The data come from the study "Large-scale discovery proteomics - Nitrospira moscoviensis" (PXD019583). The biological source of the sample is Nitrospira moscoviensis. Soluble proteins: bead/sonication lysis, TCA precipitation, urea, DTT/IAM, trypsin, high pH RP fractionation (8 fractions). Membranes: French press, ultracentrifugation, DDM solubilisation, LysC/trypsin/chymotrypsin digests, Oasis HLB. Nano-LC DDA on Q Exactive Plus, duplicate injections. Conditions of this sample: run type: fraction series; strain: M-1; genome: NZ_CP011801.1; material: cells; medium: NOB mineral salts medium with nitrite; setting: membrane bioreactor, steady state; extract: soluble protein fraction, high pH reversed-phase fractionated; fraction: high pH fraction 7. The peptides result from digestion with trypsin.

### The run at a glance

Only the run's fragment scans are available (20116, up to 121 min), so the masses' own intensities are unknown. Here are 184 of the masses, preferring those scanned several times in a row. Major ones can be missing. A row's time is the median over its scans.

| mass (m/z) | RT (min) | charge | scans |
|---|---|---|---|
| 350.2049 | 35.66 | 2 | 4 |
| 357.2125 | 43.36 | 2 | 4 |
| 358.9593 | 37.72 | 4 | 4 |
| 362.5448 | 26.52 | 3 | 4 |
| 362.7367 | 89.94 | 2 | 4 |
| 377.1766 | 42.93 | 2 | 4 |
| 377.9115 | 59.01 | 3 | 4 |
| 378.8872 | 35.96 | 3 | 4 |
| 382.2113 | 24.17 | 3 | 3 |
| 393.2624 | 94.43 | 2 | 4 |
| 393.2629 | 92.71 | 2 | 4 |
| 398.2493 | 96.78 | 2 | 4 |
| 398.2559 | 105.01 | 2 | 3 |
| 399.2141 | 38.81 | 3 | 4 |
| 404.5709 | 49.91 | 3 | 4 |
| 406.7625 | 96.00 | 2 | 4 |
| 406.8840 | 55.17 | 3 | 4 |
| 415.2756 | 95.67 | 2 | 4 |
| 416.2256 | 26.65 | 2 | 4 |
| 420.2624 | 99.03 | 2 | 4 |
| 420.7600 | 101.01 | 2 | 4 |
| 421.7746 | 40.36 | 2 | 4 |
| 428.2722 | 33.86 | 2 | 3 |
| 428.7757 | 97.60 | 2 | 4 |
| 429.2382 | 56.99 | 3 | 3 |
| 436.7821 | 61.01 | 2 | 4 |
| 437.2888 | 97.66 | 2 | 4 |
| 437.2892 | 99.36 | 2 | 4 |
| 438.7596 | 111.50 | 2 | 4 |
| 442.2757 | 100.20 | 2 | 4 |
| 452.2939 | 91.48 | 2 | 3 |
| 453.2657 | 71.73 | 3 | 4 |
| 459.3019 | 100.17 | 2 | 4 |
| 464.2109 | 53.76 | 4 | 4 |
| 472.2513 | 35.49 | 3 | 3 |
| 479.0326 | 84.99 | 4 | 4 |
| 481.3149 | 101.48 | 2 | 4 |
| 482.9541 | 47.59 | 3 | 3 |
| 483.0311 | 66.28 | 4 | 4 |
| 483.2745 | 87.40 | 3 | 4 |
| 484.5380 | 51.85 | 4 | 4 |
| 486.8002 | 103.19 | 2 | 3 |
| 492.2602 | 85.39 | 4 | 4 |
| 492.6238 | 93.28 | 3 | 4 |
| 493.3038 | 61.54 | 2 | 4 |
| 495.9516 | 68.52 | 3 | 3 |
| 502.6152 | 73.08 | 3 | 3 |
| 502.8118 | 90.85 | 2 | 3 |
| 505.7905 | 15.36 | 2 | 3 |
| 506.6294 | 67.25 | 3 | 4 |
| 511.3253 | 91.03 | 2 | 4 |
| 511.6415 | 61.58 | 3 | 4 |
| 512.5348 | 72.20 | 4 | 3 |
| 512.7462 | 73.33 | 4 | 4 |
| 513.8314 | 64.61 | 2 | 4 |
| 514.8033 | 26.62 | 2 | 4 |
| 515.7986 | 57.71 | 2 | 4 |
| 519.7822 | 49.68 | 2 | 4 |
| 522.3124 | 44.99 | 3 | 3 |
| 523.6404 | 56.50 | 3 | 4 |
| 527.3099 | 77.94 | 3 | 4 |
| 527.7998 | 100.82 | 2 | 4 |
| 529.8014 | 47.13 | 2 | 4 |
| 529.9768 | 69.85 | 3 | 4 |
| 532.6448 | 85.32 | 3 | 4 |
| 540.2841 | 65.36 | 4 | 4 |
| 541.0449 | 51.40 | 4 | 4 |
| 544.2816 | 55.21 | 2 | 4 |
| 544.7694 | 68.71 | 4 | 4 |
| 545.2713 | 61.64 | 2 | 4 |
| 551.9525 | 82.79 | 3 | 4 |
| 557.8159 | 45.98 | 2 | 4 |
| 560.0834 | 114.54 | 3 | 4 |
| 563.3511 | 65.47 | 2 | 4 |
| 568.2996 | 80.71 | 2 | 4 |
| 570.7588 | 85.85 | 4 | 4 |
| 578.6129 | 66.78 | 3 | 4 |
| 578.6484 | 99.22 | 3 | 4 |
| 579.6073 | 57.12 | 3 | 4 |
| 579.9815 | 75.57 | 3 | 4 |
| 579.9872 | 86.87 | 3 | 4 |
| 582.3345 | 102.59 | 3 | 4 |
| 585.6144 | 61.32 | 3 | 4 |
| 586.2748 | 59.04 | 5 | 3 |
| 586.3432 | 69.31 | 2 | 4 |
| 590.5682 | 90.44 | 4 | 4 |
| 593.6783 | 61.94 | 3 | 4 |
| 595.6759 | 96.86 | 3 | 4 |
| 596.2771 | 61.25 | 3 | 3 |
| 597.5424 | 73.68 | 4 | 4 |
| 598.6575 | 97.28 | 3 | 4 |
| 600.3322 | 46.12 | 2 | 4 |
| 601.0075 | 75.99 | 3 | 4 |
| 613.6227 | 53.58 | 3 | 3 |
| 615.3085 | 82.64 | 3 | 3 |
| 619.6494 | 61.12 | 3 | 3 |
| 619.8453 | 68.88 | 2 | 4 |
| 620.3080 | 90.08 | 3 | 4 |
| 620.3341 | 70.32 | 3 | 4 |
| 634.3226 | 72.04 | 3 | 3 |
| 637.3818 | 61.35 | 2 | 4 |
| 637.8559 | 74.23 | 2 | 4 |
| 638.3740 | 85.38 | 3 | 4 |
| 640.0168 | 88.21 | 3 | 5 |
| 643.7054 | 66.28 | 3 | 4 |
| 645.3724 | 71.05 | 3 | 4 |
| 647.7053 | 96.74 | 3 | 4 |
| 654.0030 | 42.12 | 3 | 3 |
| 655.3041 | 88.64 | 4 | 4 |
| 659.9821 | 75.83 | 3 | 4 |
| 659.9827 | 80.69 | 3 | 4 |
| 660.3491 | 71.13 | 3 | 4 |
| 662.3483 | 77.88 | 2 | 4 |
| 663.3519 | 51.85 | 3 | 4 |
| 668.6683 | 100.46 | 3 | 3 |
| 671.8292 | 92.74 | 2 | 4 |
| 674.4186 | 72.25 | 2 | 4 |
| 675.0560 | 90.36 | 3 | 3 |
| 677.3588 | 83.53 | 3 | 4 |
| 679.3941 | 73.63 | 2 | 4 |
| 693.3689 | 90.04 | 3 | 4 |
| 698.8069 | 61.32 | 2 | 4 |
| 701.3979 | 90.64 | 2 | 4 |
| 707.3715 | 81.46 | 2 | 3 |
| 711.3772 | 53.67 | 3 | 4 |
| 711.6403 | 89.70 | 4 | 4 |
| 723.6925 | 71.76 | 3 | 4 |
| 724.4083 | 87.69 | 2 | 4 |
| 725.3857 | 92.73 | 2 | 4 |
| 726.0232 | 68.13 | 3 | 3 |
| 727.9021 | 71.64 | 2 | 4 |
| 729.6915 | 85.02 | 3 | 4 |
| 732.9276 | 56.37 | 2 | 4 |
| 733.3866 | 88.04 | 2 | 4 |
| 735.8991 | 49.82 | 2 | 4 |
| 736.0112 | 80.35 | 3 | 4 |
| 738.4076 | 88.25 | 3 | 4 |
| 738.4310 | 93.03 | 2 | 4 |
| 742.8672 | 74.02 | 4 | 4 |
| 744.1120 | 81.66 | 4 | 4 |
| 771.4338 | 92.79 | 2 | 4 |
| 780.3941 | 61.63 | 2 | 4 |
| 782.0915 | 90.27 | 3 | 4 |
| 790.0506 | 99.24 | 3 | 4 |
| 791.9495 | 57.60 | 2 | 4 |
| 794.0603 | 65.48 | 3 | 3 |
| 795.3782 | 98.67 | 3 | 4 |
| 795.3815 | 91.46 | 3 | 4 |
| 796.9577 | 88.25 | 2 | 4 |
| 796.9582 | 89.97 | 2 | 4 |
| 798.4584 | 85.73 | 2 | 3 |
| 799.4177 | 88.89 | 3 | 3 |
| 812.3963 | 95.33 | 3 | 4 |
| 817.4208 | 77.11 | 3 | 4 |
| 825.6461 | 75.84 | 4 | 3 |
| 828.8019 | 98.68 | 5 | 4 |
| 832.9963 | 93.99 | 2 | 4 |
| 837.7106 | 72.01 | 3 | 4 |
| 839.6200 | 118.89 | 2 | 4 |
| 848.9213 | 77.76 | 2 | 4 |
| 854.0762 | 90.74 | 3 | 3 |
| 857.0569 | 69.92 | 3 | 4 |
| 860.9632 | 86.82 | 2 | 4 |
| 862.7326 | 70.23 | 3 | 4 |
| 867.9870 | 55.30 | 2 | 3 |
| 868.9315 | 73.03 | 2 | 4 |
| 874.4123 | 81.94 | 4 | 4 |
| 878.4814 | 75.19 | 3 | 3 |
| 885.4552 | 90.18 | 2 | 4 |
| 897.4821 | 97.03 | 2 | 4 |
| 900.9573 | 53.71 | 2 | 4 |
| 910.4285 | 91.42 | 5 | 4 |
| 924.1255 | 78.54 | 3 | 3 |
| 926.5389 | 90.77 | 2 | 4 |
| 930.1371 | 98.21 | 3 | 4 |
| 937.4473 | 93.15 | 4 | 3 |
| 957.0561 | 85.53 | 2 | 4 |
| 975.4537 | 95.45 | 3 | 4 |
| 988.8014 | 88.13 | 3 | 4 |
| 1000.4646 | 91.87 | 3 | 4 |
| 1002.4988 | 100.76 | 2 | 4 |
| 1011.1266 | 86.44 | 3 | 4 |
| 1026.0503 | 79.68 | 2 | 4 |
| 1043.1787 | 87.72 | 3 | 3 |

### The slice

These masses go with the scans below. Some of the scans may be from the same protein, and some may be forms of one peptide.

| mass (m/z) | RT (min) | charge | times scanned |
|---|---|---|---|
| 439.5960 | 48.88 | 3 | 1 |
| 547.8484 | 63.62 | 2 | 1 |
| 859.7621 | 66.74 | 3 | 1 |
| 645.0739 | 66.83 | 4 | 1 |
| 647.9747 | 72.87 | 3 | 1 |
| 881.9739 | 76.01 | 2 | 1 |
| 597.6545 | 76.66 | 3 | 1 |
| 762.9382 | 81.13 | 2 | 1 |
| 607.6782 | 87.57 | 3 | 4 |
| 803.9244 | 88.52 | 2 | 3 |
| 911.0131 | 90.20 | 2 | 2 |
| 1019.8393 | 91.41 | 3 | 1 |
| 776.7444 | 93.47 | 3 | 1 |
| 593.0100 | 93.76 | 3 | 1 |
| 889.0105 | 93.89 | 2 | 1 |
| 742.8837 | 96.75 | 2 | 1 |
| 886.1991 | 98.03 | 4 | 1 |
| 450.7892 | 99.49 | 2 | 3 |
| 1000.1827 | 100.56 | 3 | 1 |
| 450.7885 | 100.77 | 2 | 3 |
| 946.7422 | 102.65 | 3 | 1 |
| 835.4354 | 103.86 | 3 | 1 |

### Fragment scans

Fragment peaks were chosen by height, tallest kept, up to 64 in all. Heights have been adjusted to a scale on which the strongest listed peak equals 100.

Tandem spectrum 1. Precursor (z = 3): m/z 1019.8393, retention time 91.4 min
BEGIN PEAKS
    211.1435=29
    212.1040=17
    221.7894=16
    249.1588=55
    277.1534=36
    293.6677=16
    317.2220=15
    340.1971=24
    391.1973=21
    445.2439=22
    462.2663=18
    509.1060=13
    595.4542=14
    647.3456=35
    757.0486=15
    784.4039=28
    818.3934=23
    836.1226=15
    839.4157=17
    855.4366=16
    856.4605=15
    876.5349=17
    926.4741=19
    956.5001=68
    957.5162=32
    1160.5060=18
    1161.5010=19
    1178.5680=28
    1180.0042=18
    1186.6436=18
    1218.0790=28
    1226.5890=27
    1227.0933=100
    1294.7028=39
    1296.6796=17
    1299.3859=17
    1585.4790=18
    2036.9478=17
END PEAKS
Assignment: unidentified

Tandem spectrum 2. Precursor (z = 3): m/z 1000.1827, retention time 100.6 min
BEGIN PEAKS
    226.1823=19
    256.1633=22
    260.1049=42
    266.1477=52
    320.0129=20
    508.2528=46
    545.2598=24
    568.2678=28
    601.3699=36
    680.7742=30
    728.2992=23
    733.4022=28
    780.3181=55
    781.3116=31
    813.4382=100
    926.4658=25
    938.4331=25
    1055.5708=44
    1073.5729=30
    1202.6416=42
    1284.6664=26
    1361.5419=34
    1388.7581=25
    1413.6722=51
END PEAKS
Assignment: MQSIITM[+15.9949]LHDGGIPVSVFIEPDLNQVK at M+1, 90%
Peak assignments: y7+ = 813.4382; b13+ = 1413.6722; y9+ = 1055.5708; b2+ = 260.1049; y10+ = 1202.6416; y5+ = 601.3699; int. PDLNQ = 568.2678; y11-NH3+ = 1284.6664; y12+ = 1388.7581

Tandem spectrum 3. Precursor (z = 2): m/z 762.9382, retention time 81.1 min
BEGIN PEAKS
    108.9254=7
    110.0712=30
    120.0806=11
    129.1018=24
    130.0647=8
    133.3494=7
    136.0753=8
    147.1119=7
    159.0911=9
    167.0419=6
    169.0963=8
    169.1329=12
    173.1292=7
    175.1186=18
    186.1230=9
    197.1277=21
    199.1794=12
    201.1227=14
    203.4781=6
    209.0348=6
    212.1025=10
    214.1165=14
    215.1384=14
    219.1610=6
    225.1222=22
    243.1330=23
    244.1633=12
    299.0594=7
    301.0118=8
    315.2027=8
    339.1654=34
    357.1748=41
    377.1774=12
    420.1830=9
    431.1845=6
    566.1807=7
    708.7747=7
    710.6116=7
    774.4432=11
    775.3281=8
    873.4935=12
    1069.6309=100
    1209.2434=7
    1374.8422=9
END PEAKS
Assignment: ELNVPVVALSQLSR, 90%
Peak assignments: y10+ = 1069.6309; b3+ = 357.1748; b3-H2O+ = 339.1654; b2+ = 243.1330; b2-H2O+ = 225.1222; int. VP = 197.1277; y1+ = 175.1186; a2+ = 215.1384; int. NV = 214.1165; int. LS = 201.1227; int. VP-CO = 169.1329; y7+ = 774.4432; int. NV-CO = 186.1230; int. LS-CO = 173.1292

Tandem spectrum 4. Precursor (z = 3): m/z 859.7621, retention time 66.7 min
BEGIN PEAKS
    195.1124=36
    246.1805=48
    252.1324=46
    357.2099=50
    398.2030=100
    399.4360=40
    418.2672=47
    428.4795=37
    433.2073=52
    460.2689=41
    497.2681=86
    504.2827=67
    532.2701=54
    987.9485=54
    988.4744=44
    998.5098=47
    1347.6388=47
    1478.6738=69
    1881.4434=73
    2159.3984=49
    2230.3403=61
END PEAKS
Assignment: VKEFVPTAQVMMMSGHGSIETAVK, 90%
Peak assignments: int. PTAQ = 398.2030; int. PTAQV = 497.2681; y14+ = 1478.6738; b4+ = 504.2827; b3+ = 357.2099; y2+ = 246.1805; y10+ = 998.5098; y4+ = 418.2672; y13+ = 1347.6388

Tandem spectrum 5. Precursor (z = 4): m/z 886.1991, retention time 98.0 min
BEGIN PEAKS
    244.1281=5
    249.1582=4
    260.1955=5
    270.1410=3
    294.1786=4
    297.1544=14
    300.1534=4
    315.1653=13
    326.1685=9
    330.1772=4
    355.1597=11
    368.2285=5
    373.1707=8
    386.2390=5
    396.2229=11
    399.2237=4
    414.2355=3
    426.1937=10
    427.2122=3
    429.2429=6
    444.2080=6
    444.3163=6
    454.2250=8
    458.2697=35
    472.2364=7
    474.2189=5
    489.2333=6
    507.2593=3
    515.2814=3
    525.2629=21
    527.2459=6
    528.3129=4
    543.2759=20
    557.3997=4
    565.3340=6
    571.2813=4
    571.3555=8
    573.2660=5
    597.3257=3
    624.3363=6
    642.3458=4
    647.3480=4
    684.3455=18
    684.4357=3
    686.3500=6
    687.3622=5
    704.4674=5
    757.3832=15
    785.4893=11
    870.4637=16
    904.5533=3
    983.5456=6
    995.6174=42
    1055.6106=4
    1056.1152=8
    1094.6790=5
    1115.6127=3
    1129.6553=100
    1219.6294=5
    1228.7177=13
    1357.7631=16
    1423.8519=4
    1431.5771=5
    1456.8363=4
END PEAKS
Assignment: LASSDPLPDGSC[+57.0215]C[+57.0215]APVEYVVSNKVPLTLIPSVR at M+1, 75%; or LASSDPLPDGSC[+57.0215]C[+57.0215]APVEYVVSN[+0.9840]KVPLTLIPSVR, 10%
Deamidation and a 13C precursor both add about 1 Da.
Peak assignments (top candidate): y9+ = 995.6174; y4+ = 458.2697; b7+ = 684.3455; y7+ = 785.4893; int. DPL = 326.1685; y5+ = 571.3555; y19++ isotope = 1056.1152; int. VSNK = 429.2429; int. PVEY = 489.2333; b14+ = 1431.5771; y10+ = 1094.6790; int. PVEYVV = 687.3622; b5+ = 474.2189; y19++ = 1055.6106; int. SNK = 330.1772; y13+ = 1423.8519; y6+ = 684.4357

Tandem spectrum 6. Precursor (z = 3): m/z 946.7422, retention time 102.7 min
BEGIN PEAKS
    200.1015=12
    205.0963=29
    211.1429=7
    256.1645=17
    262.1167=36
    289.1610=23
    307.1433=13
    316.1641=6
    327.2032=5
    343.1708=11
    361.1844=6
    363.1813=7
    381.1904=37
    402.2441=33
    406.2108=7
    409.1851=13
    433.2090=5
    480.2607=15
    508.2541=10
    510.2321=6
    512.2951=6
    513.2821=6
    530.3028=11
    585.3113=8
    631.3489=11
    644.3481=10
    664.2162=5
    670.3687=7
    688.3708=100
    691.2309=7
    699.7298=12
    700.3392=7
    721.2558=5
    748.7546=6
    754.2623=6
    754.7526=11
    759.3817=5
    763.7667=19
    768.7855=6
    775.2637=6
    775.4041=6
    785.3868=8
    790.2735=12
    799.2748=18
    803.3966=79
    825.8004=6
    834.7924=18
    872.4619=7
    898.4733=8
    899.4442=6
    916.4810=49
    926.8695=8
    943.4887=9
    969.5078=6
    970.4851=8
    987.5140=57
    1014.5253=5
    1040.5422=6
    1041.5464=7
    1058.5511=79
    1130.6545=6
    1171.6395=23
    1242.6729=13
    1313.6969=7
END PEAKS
Assignment: unassigned

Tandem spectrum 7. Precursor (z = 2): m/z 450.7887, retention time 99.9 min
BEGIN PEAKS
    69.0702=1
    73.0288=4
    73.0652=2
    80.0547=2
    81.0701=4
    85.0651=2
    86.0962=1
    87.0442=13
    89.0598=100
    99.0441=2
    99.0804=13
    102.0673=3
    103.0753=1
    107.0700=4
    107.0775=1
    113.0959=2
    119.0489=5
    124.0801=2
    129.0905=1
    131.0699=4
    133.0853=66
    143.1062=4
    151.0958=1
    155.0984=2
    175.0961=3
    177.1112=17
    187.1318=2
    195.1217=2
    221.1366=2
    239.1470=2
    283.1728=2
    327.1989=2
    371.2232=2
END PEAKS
Assignment: TVVARARK, 25%
Peak assignments: b4+ = 371.2232

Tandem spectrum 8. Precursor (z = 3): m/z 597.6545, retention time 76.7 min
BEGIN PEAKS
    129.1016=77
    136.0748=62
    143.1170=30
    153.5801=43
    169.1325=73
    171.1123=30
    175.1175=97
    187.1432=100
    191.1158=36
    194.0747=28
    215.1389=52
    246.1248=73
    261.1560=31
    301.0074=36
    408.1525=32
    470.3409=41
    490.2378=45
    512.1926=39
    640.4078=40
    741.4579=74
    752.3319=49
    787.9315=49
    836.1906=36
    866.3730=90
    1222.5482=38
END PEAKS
Assignment: RGEFFDNLATGPLVVR, 90%
Peak assignments: y1+ = 175.1175; b7+ = 866.3730; y7+ = 741.4579; b6+ = 752.3319; b4+ = 490.2378; y6+ = 640.4078

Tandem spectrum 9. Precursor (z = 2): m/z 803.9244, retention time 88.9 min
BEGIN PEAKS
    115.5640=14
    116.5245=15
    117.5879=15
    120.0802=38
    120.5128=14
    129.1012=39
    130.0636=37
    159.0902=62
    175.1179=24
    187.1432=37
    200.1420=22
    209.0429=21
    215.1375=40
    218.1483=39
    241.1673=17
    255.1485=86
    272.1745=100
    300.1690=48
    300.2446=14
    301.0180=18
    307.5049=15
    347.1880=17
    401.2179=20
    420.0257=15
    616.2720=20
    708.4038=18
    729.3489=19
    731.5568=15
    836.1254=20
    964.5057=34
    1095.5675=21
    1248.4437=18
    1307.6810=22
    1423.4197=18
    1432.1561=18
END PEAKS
Assignment: WLTLEAGQFTIEAK, 90%
Peak assignments: a2+ = 272.1745; immonium W = 159.0902; b2+ = 300.1690; int. LT = 215.1375; y2+ = 218.1483; y1-H2O+ = 129.1012; immonium F = 120.0802; int. LT-CO = 187.1432; y9+ = 964.5057; y12+ = 1307.6810; b3+ = 401.2179; y3+ = 347.1880

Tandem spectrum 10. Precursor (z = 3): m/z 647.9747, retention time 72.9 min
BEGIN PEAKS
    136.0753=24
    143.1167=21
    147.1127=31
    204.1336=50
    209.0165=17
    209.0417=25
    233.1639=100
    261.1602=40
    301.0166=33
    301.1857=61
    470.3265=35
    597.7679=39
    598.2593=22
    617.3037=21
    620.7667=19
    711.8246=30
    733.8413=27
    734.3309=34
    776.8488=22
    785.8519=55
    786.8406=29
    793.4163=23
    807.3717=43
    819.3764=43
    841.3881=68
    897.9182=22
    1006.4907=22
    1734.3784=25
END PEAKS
Assignment: FLSQPFHVAEAFTGAPGK with a calcium ion in place of two protons (+37.947 Da); the site is not settled, 40%
Peak assignments: a2+ = 233.1639; y16++ = 841.3881; y3+ = 301.1857; b14++ = 785.8519; y2+ = 204.1336; b2+ = 261.1602; b10++ = 597.7679; y1+ = 147.1127; y14++ = 733.8413; y17++ = 897.9182; b14-H2O++ = 776.8488

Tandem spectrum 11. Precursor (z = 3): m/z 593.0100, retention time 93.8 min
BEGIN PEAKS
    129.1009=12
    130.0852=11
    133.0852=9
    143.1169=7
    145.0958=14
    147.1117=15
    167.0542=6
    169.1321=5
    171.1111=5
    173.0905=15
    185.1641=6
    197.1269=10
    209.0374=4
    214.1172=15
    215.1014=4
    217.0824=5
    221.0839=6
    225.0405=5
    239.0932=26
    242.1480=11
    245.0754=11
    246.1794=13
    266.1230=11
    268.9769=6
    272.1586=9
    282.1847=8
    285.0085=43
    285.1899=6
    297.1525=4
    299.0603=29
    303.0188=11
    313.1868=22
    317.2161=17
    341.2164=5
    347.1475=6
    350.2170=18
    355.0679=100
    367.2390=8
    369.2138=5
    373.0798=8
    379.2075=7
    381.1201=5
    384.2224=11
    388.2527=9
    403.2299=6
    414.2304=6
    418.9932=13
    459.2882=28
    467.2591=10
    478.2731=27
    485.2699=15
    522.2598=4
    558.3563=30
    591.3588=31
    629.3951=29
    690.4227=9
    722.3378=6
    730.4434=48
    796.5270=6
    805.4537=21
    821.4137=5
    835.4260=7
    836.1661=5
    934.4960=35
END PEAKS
Assignment: VIHQIVDEITAVAAAVK, 99%
Peak assignments: y8+ = 730.4434; b8+ = 934.4960; b5+ = 591.3588; y6+ = 558.3563; y7+ = 629.3951; y5+ = 459.2882; b4+ = 478.2731; int. AVAA = 313.1868; b7+ = 805.4537; b3+ = 350.2170; y3+ = 317.2161; y1+ = 147.1117; int. AAA = 214.1172; y2+ = 246.1794; y1-H2O+ = 129.1009; y1-NH3+ = 130.0852; int. AVA = 242.1480; y4+ = 388.2527; int. TAV = 272.1586; b6+ = 690.4227; int. IHQ = 379.2075; a2+ = 185.1641; b7++ = 403.2299; int. QIV = 341.2164

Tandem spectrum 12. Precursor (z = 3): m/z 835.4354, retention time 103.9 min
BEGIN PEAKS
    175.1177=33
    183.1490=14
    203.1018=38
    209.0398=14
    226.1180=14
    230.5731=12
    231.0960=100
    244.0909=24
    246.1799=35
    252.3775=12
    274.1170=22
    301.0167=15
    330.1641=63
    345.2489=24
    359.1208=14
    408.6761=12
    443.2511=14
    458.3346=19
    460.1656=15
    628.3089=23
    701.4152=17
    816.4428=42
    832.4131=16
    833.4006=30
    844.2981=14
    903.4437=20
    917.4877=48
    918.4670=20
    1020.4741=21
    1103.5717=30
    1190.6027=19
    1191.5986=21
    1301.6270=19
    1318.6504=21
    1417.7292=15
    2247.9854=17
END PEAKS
Assignment: TEVLFNGAAALVQSWTDNEIVVK, 99%
Peak assignments: b2+ = 231.0960; b3+ = 330.1641; y8+ = 917.4877; y7+ = 816.4428; a2+ = 203.1018; y2+ = 246.1799; y9+ = 1103.5717; int. NE = 244.0909; y3+ = 345.2489; int. SW = 274.1170; y11+ = 1318.6504; y10+ isotope = 1191.5986; b9+ = 903.4437; y10+ = 1190.6027; y4+ = 458.3346; y11-NH3+ = 1301.6270; y6+ = 701.4152; b8+ = 832.4131; y12+ = 1417.7292; int. TDNE = 460.1656; int. DNE = 359.1208; b4+ = 443.2511

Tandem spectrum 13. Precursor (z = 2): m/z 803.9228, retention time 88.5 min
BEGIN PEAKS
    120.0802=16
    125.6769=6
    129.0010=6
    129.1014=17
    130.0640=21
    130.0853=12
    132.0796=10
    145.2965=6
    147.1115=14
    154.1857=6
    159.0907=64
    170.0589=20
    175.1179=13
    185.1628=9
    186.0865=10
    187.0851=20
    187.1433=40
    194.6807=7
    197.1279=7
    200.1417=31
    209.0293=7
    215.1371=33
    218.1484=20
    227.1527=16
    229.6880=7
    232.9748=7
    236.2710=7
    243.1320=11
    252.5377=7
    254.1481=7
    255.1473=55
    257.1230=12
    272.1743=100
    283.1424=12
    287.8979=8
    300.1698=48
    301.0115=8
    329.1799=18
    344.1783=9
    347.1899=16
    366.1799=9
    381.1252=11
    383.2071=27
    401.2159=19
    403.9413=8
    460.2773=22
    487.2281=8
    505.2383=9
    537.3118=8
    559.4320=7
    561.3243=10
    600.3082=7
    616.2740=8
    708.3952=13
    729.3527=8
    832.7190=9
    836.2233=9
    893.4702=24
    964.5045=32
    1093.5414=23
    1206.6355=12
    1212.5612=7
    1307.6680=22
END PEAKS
The same precursor as scan 9 and at about the same time. Shared peaks include scan 9's b2+, b3+, y2+, y3+, y9+ and y12+.
Assignment: WLTLEAGQFTIEAK, 99%
Peak assignments: a2+ = 272.1743; immonium W = 159.0907; b2+ = 300.1698; int. LT-CO = 187.1433; int. LT = 215.1371; y9+ = 964.5045; b3-H2O+ = 383.2071; y8+ = 893.4702; y10+ = 1093.5414; y4+ = 460.2773; y12+ = 1307.6680; y2+ = 218.1484; b3+ = 401.2159; y3-H2O+ = 329.1799; y1-H2O+ = 129.1014; immonium F = 120.0802; y3+ = 347.1899; y1+ = 147.1115; y6+ = 708.3952; int. AGQ = 257.1230; y11+ = 1206.6355; y1-NH3+ = 130.0853; int. LE = 243.1320; y5+ = 561.3243; int. GQ = 186.0865; int. TLE = 344.1783; int. LT-H2O = 197.1279

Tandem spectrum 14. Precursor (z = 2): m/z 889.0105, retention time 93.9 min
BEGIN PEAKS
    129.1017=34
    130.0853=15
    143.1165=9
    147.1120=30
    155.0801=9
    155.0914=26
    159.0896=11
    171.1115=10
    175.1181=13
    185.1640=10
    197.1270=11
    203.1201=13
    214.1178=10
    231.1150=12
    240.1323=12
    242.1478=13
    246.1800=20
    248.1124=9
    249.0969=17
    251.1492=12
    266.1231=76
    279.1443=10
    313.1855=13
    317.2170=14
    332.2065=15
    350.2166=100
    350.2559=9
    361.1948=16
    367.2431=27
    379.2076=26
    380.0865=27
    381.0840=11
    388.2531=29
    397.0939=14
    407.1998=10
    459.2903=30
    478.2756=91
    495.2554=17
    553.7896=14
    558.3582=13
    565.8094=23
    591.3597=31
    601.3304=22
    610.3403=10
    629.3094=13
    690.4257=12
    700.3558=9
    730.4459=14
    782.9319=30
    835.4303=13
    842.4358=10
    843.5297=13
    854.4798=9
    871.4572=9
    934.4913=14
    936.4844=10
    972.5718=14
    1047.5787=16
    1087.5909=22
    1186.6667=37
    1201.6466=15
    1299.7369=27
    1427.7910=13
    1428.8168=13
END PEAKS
The same neutral mass as scan 11, at another charge and at about the same time. Recurring here: that scan's b8+, y1+, y2+, y3+, y4+, y5+, y6+ and y8+.
Assignment: VIHQIVDEITAVAAAVK, 99%
Peak assignments: b3+ = 350.2166; b4+ = 478.2756; int. HQ = 266.1231; y12+ = 1186.6667; y1-H2O+ = 129.1017; b5+ = 591.3597; y5+ = 459.2903; y15++ = 782.9319; y1+ = 147.1120; y4+ = 388.2531; y13+ = 1299.7369; int. IHQ = 379.2076; b10-H2O++ = 565.8094; y11+ = 1087.5909; b11-H2O++ = 601.3304; y2+ = 246.1800; b9+ = 1047.5787; b11-H2O+ = 1201.6466; b3-H2O+ = 332.2065; y1-NH3+ = 130.0853; y10+ = 972.5718; b8+ = 934.4913; y3+ = 317.2170; y8+ = 730.4459; int. QI = 242.1478; int. AVAA = 313.1855; y6+ = 558.3582; y9+ = 843.5297; y14+ = 1427.7910; b6+ = 690.4257; int. IH = 251.1492; int. AAA = 214.1178; int. AV = 171.1115; a2+ = 185.1640; b11++ = 610.3403; int. AV-CO = 143.1165

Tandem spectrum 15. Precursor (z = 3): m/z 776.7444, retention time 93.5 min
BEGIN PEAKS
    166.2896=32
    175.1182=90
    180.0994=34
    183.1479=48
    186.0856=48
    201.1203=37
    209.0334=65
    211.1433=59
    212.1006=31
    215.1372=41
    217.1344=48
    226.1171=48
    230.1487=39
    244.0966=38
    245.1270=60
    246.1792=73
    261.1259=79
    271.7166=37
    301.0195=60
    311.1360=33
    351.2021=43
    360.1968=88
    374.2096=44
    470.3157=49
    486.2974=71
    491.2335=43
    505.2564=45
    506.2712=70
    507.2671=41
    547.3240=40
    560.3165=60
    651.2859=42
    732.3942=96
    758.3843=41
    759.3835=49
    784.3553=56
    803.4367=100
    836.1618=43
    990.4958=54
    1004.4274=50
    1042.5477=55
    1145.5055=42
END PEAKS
Assignment: LM[+15.9949]IMVPGPVIEAQQATASLQGR at M+2, 90%
Peak assignments: y8+ = 803.4367; y7+ = 732.3942; y1+ = 175.1182; y3+ = 360.1968; b2+ = 261.1259; y5+ = 560.3165; b7+ isotope = 759.3835; b4+ = 505.2564; b3+ = 374.2096; int. M[+15.9949]IMV = 491.2335; int. VPGP = 351.2021; b7+ = 758.3843

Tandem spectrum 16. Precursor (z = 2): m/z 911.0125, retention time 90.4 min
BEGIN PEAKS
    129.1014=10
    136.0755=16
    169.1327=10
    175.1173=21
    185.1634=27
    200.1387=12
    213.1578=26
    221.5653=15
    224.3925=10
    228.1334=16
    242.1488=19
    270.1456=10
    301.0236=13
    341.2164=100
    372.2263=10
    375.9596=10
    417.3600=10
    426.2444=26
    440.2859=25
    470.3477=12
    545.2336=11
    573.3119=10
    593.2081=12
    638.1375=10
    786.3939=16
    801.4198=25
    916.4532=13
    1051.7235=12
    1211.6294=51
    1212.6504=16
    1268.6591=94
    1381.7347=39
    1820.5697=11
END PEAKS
Assignment: VIQVIGPVVDVEFPPGR, 99%
Peak assignments: b3+ = 341.2164; y12+ = 1268.6591; y11+ = 1211.6294; y13+ = 1381.7347; a2+ = 185.1634; y4+ = 426.2444; b2+ = 213.1578; b4+ = 440.2859; y7+ = 801.4198; y1+ = 175.1173; int. IQ = 242.1488; int. QV = 228.1334; y8+ = 916.4532; int. QV-CO = 200.1387; y5+ = 573.3119

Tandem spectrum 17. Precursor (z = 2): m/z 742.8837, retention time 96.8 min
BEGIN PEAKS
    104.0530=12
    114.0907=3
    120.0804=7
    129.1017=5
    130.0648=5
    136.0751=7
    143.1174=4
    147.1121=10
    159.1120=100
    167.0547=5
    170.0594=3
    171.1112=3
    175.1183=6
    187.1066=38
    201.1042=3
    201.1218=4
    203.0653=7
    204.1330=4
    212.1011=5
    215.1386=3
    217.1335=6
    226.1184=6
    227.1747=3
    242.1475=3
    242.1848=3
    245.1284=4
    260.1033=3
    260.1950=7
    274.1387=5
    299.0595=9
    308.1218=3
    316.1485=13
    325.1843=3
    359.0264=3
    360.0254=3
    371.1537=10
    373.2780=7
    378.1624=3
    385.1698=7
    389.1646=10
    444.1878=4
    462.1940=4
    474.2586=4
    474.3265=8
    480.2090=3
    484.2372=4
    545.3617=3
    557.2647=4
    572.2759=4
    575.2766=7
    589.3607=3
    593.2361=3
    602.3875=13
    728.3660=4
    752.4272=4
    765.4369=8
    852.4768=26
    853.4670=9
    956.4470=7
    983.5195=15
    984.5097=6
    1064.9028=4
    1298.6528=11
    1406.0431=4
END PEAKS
Assignment: SVSDLMSYGATLLK, 99%
Peak assignments: a2+ = 159.1120; b2+ = 187.1066; y8+ = 852.4768; y9+ = 983.5195; int. SDL = 316.1485; y6+ = 602.3875; immonium M = 104.0530; y12+ = 1298.6528; b4+ = 389.1646; b4-H2O+ = 371.1537; y1+ = 147.1121; y4+ = 474.3265; immonium Y = 136.0751; int. SD = 203.0653; y3+ = 373.2780; y2+ = 260.1950; int. LM-CO = 217.1335; y1-H2O+ = 129.1017; b3+ = 274.1387; b5-H2O+ = 484.2372; int. LM = 245.1284; y5+ = 545.3617; int. SYG = 308.1218; int. LL = 227.1747; y2-H2O+ = 242.1848; int. TL = 215.1386

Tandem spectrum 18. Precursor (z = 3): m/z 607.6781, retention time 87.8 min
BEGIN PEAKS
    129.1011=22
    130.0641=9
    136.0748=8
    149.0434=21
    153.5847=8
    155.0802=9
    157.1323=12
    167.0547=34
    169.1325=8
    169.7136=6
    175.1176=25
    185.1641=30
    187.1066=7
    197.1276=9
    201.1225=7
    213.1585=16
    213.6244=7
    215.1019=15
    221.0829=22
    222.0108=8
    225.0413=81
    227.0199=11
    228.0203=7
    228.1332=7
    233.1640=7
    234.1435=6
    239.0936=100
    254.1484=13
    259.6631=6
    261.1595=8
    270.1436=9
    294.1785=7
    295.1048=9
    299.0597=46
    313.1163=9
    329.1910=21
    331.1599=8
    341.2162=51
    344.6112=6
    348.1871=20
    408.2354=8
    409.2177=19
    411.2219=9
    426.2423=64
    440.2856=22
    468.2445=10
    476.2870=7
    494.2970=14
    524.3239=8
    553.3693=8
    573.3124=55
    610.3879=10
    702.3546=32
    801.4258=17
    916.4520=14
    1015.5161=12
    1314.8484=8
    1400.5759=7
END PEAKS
The same neutral mass as scan 16, at another charge, but 3 min earlier. The peaks in common include that scan's b2+, b3+, b4+, y1+, y4+, y5+, y7+ and y8+.
Assignment: VIQVIGPVVDVEFPPGR, 99%
Peak assignments: y4+ = 426.2423; y5+ = 573.3124; b3+ = 341.2162; y6+ = 702.3546; a2+ = 185.1641; y1+ = 175.1176; b4+ = 440.2856; y3+ = 329.1910; y4-NH3+ = 409.2177; y7+ = 801.4258; b2+ = 213.1585; y8+ = 916.4520; int. GPV = 254.1484; y9+ = 1015.5161; b6+ = 610.3879; int. PVVD = 411.2219; y4-H2O+ = 408.2354; b5+ = 553.3693; y4++ = 213.6244

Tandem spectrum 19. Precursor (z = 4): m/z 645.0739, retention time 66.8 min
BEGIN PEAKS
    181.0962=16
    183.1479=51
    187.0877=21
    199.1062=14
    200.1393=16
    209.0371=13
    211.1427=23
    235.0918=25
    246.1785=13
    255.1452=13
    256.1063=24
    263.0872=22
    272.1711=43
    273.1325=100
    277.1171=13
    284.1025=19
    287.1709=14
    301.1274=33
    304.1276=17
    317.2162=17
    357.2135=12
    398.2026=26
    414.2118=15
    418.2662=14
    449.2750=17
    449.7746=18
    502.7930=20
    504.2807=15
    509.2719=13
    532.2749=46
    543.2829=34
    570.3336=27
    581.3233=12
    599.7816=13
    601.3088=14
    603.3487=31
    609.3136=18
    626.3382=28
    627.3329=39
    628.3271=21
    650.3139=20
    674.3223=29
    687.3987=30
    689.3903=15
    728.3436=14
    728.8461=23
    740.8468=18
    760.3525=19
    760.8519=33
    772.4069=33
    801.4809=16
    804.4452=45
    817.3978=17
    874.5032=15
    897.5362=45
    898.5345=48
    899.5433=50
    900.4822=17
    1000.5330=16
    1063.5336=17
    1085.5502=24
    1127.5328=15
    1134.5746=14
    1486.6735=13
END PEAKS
The same neutral mass as scan 4, at another charge and at about the same time. Recurring here: scan 4's b3+, b4+, y2+ and y4+.
Assignment: VKEFVPTAQVMMMSGHGSIETAVK, 90%
Peak assignments: y8+ = 804.4452; y11++ = 543.2829; b5+ = 603.3487; y13++ = 674.3223; y11+ = 1085.5502; b2-NH3+ = 211.1427; y3+ = 317.2162; b9+ = 1000.5330; b4+ = 504.2807; y4+ = 418.2662; y2+ = 246.1785; b3+ = 357.2135

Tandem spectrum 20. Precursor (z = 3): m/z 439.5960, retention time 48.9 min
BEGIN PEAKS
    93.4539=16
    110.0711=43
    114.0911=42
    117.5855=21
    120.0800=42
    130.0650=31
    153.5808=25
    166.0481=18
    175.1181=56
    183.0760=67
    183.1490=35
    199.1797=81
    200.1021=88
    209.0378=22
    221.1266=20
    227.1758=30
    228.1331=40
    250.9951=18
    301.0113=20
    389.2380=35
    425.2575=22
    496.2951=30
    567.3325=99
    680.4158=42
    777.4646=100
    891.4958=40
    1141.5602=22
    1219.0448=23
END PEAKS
Assignment: AQIINPLAAHIR, 99%
Peak assignments: y7+ = 777.4646; y5+ = 567.3325; b2+ = 200.1021; int. II-CO = 199.1797; b2-NH3+ = 183.0760; y1+ = 175.1181; immonium H = 110.0711; y6+ = 680.4158; int. IN = 228.1331; y7++ = 389.2380; int. II = 227.1758; y4+ = 496.2951; y3+ = 425.2575

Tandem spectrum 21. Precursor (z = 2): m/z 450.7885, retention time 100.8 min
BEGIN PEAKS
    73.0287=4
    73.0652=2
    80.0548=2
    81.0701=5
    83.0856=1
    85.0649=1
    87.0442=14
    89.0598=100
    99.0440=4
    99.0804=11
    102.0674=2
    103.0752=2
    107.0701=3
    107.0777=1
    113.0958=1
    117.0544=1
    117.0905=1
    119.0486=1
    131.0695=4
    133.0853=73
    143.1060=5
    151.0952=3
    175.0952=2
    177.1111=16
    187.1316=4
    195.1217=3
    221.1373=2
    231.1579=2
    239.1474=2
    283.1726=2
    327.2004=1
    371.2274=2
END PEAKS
Assignment: TVVARARK, 30%
Peak assignments: b4+ = 371.2274

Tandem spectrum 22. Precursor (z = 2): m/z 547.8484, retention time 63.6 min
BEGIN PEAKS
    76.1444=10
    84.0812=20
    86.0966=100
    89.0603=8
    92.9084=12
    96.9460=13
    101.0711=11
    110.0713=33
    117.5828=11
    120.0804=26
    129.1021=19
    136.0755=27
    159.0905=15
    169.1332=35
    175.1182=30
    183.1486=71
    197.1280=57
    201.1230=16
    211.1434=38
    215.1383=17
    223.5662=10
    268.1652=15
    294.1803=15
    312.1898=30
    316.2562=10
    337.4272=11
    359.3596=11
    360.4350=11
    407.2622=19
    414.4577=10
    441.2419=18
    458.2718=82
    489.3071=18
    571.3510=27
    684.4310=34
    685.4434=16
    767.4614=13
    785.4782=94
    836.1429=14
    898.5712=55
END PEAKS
Assignment: VPLTLIPSVR, 99%
Peak assignments: immonium L/I = 86.0966; y7+ = 785.4782; y4+ = 458.2718; int. PL-CO = 183.1486; b2+ = 197.1280; y8+ = 898.5712; int. PL = 211.1434; a2+ = 169.1332; y6+ = 684.4310; int. PLT = 312.1898; y1+ = 175.1182; y5+ = 571.3510; y9-H2O++ = 489.3071; y4-NH3+ = 441.2419; int. LT = 215.1383; int. PLT-H2O = 294.1803

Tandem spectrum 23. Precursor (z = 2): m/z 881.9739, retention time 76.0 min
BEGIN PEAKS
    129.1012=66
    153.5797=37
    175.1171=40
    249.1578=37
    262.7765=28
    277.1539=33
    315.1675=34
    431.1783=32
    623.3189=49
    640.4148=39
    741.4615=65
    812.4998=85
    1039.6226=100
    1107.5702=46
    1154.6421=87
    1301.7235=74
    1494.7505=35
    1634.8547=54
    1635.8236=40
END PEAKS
Assignment: KGEFFDNLATGPLVVR, 99%
Peak assignments: y10+ = 1039.6226; y8+ = 812.4998; y12+ = 1301.7235; y7+ = 741.4615; y15+ = 1634.8547; y1+ = 175.1171; y6+ = 640.4148; b3+ = 315.1675

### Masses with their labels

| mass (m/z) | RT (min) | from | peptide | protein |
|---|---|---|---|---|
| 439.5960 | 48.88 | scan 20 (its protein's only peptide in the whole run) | AQIINPLAAHIR | tatC (rests on one peptide) |
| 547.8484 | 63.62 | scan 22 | VPLTLIPSVR | IPT/TIG domain-containing protein (A0A0K2GD69) |
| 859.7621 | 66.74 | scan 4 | VKEFVPTAQVMMMSGHGSIETAVK | ntrX |
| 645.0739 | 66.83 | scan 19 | VKEFVPTAQVMMMSGHGSIETAVK | ntrX |
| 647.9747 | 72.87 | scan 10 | FLSQPFHVAEAFTGAPGK + a calcium ion in place of two protons (+37.947 Da) (site open) (only a guess) | atpD, if the peptide is right |
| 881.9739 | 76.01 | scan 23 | KGEFFDNLATGPLVVR | IPT/TIG domain-containing protein (A0A0K2GD69) |
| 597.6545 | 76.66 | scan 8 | RGEFFDNLATGPLVVR | a variant or close relative of IPT/TIG domain-containing protein (A0A0K2GD69) |
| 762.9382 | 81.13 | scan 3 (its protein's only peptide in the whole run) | ELNVPVVALSQLSR | dnaC (rests on one peptide) |
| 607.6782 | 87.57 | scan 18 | VIQVIGPVVDVEFPPGR | atpD |
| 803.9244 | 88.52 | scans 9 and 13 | WLTLEAGQFTIEAK | IPT/TIG domain-containing protein (A0A0K2GD69) |
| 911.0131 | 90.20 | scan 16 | VIQVIGPVVDVEFPPGR | atpD |
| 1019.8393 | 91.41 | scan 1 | no label | - |
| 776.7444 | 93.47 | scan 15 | LM[+15.9949]IMVPGPVIEAQQATASLQGR at M+2 | ntrX |
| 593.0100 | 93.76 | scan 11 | VIHQIVDEITAVAAAVK | 2-dehydropantoate 2-reductase (A0A0K2GDD7) |
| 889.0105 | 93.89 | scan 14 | VIHQIVDEITAVAAAVK | 2-dehydropantoate 2-reductase (A0A0K2GDD7) |
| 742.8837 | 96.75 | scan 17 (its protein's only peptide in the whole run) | SVSDLMSYGATLLK | ureA (rests on one peptide) |
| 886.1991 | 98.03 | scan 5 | LASSDPLPDGSC[+57.0215]C[+57.0215]APVEYVVSNKVPLTLIPSVR at M+1 (uncertain) | IPT/TIG domain-containing protein (A0A0K2GD69) |
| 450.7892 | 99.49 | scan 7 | TVVARARK (only a guess) | atpD, if the peptide is right |
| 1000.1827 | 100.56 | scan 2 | MQSIITM[+15.9949]LHDGGIPVSVFIEPDLNQVK at M+1 | pdxJ |
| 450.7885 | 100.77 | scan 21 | TVVARARK (only a guess) | atpD, if the peptide is right |
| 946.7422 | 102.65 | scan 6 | no label | - |
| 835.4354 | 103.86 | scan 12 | TEVLFNGAAALVQSWTDNEIVVK | IPT/TIG domain-containing protein (A0A0K2GD69) |

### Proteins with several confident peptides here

- Scans 4, 15 and 19: 2 peptides of Nitrogen assimilation regulatory protein NtrX (ntrX, A0A0K2G9K9). These scans cover residues 68-91 and 367-388 of its 464 residues.
- Scans 5, 8, 9, 12, 13, 22 and 23: 6 peptides of IPT/TIG domain-containing protein (NITMOv2_2480, A0A0K2GD69) or of its close relatives.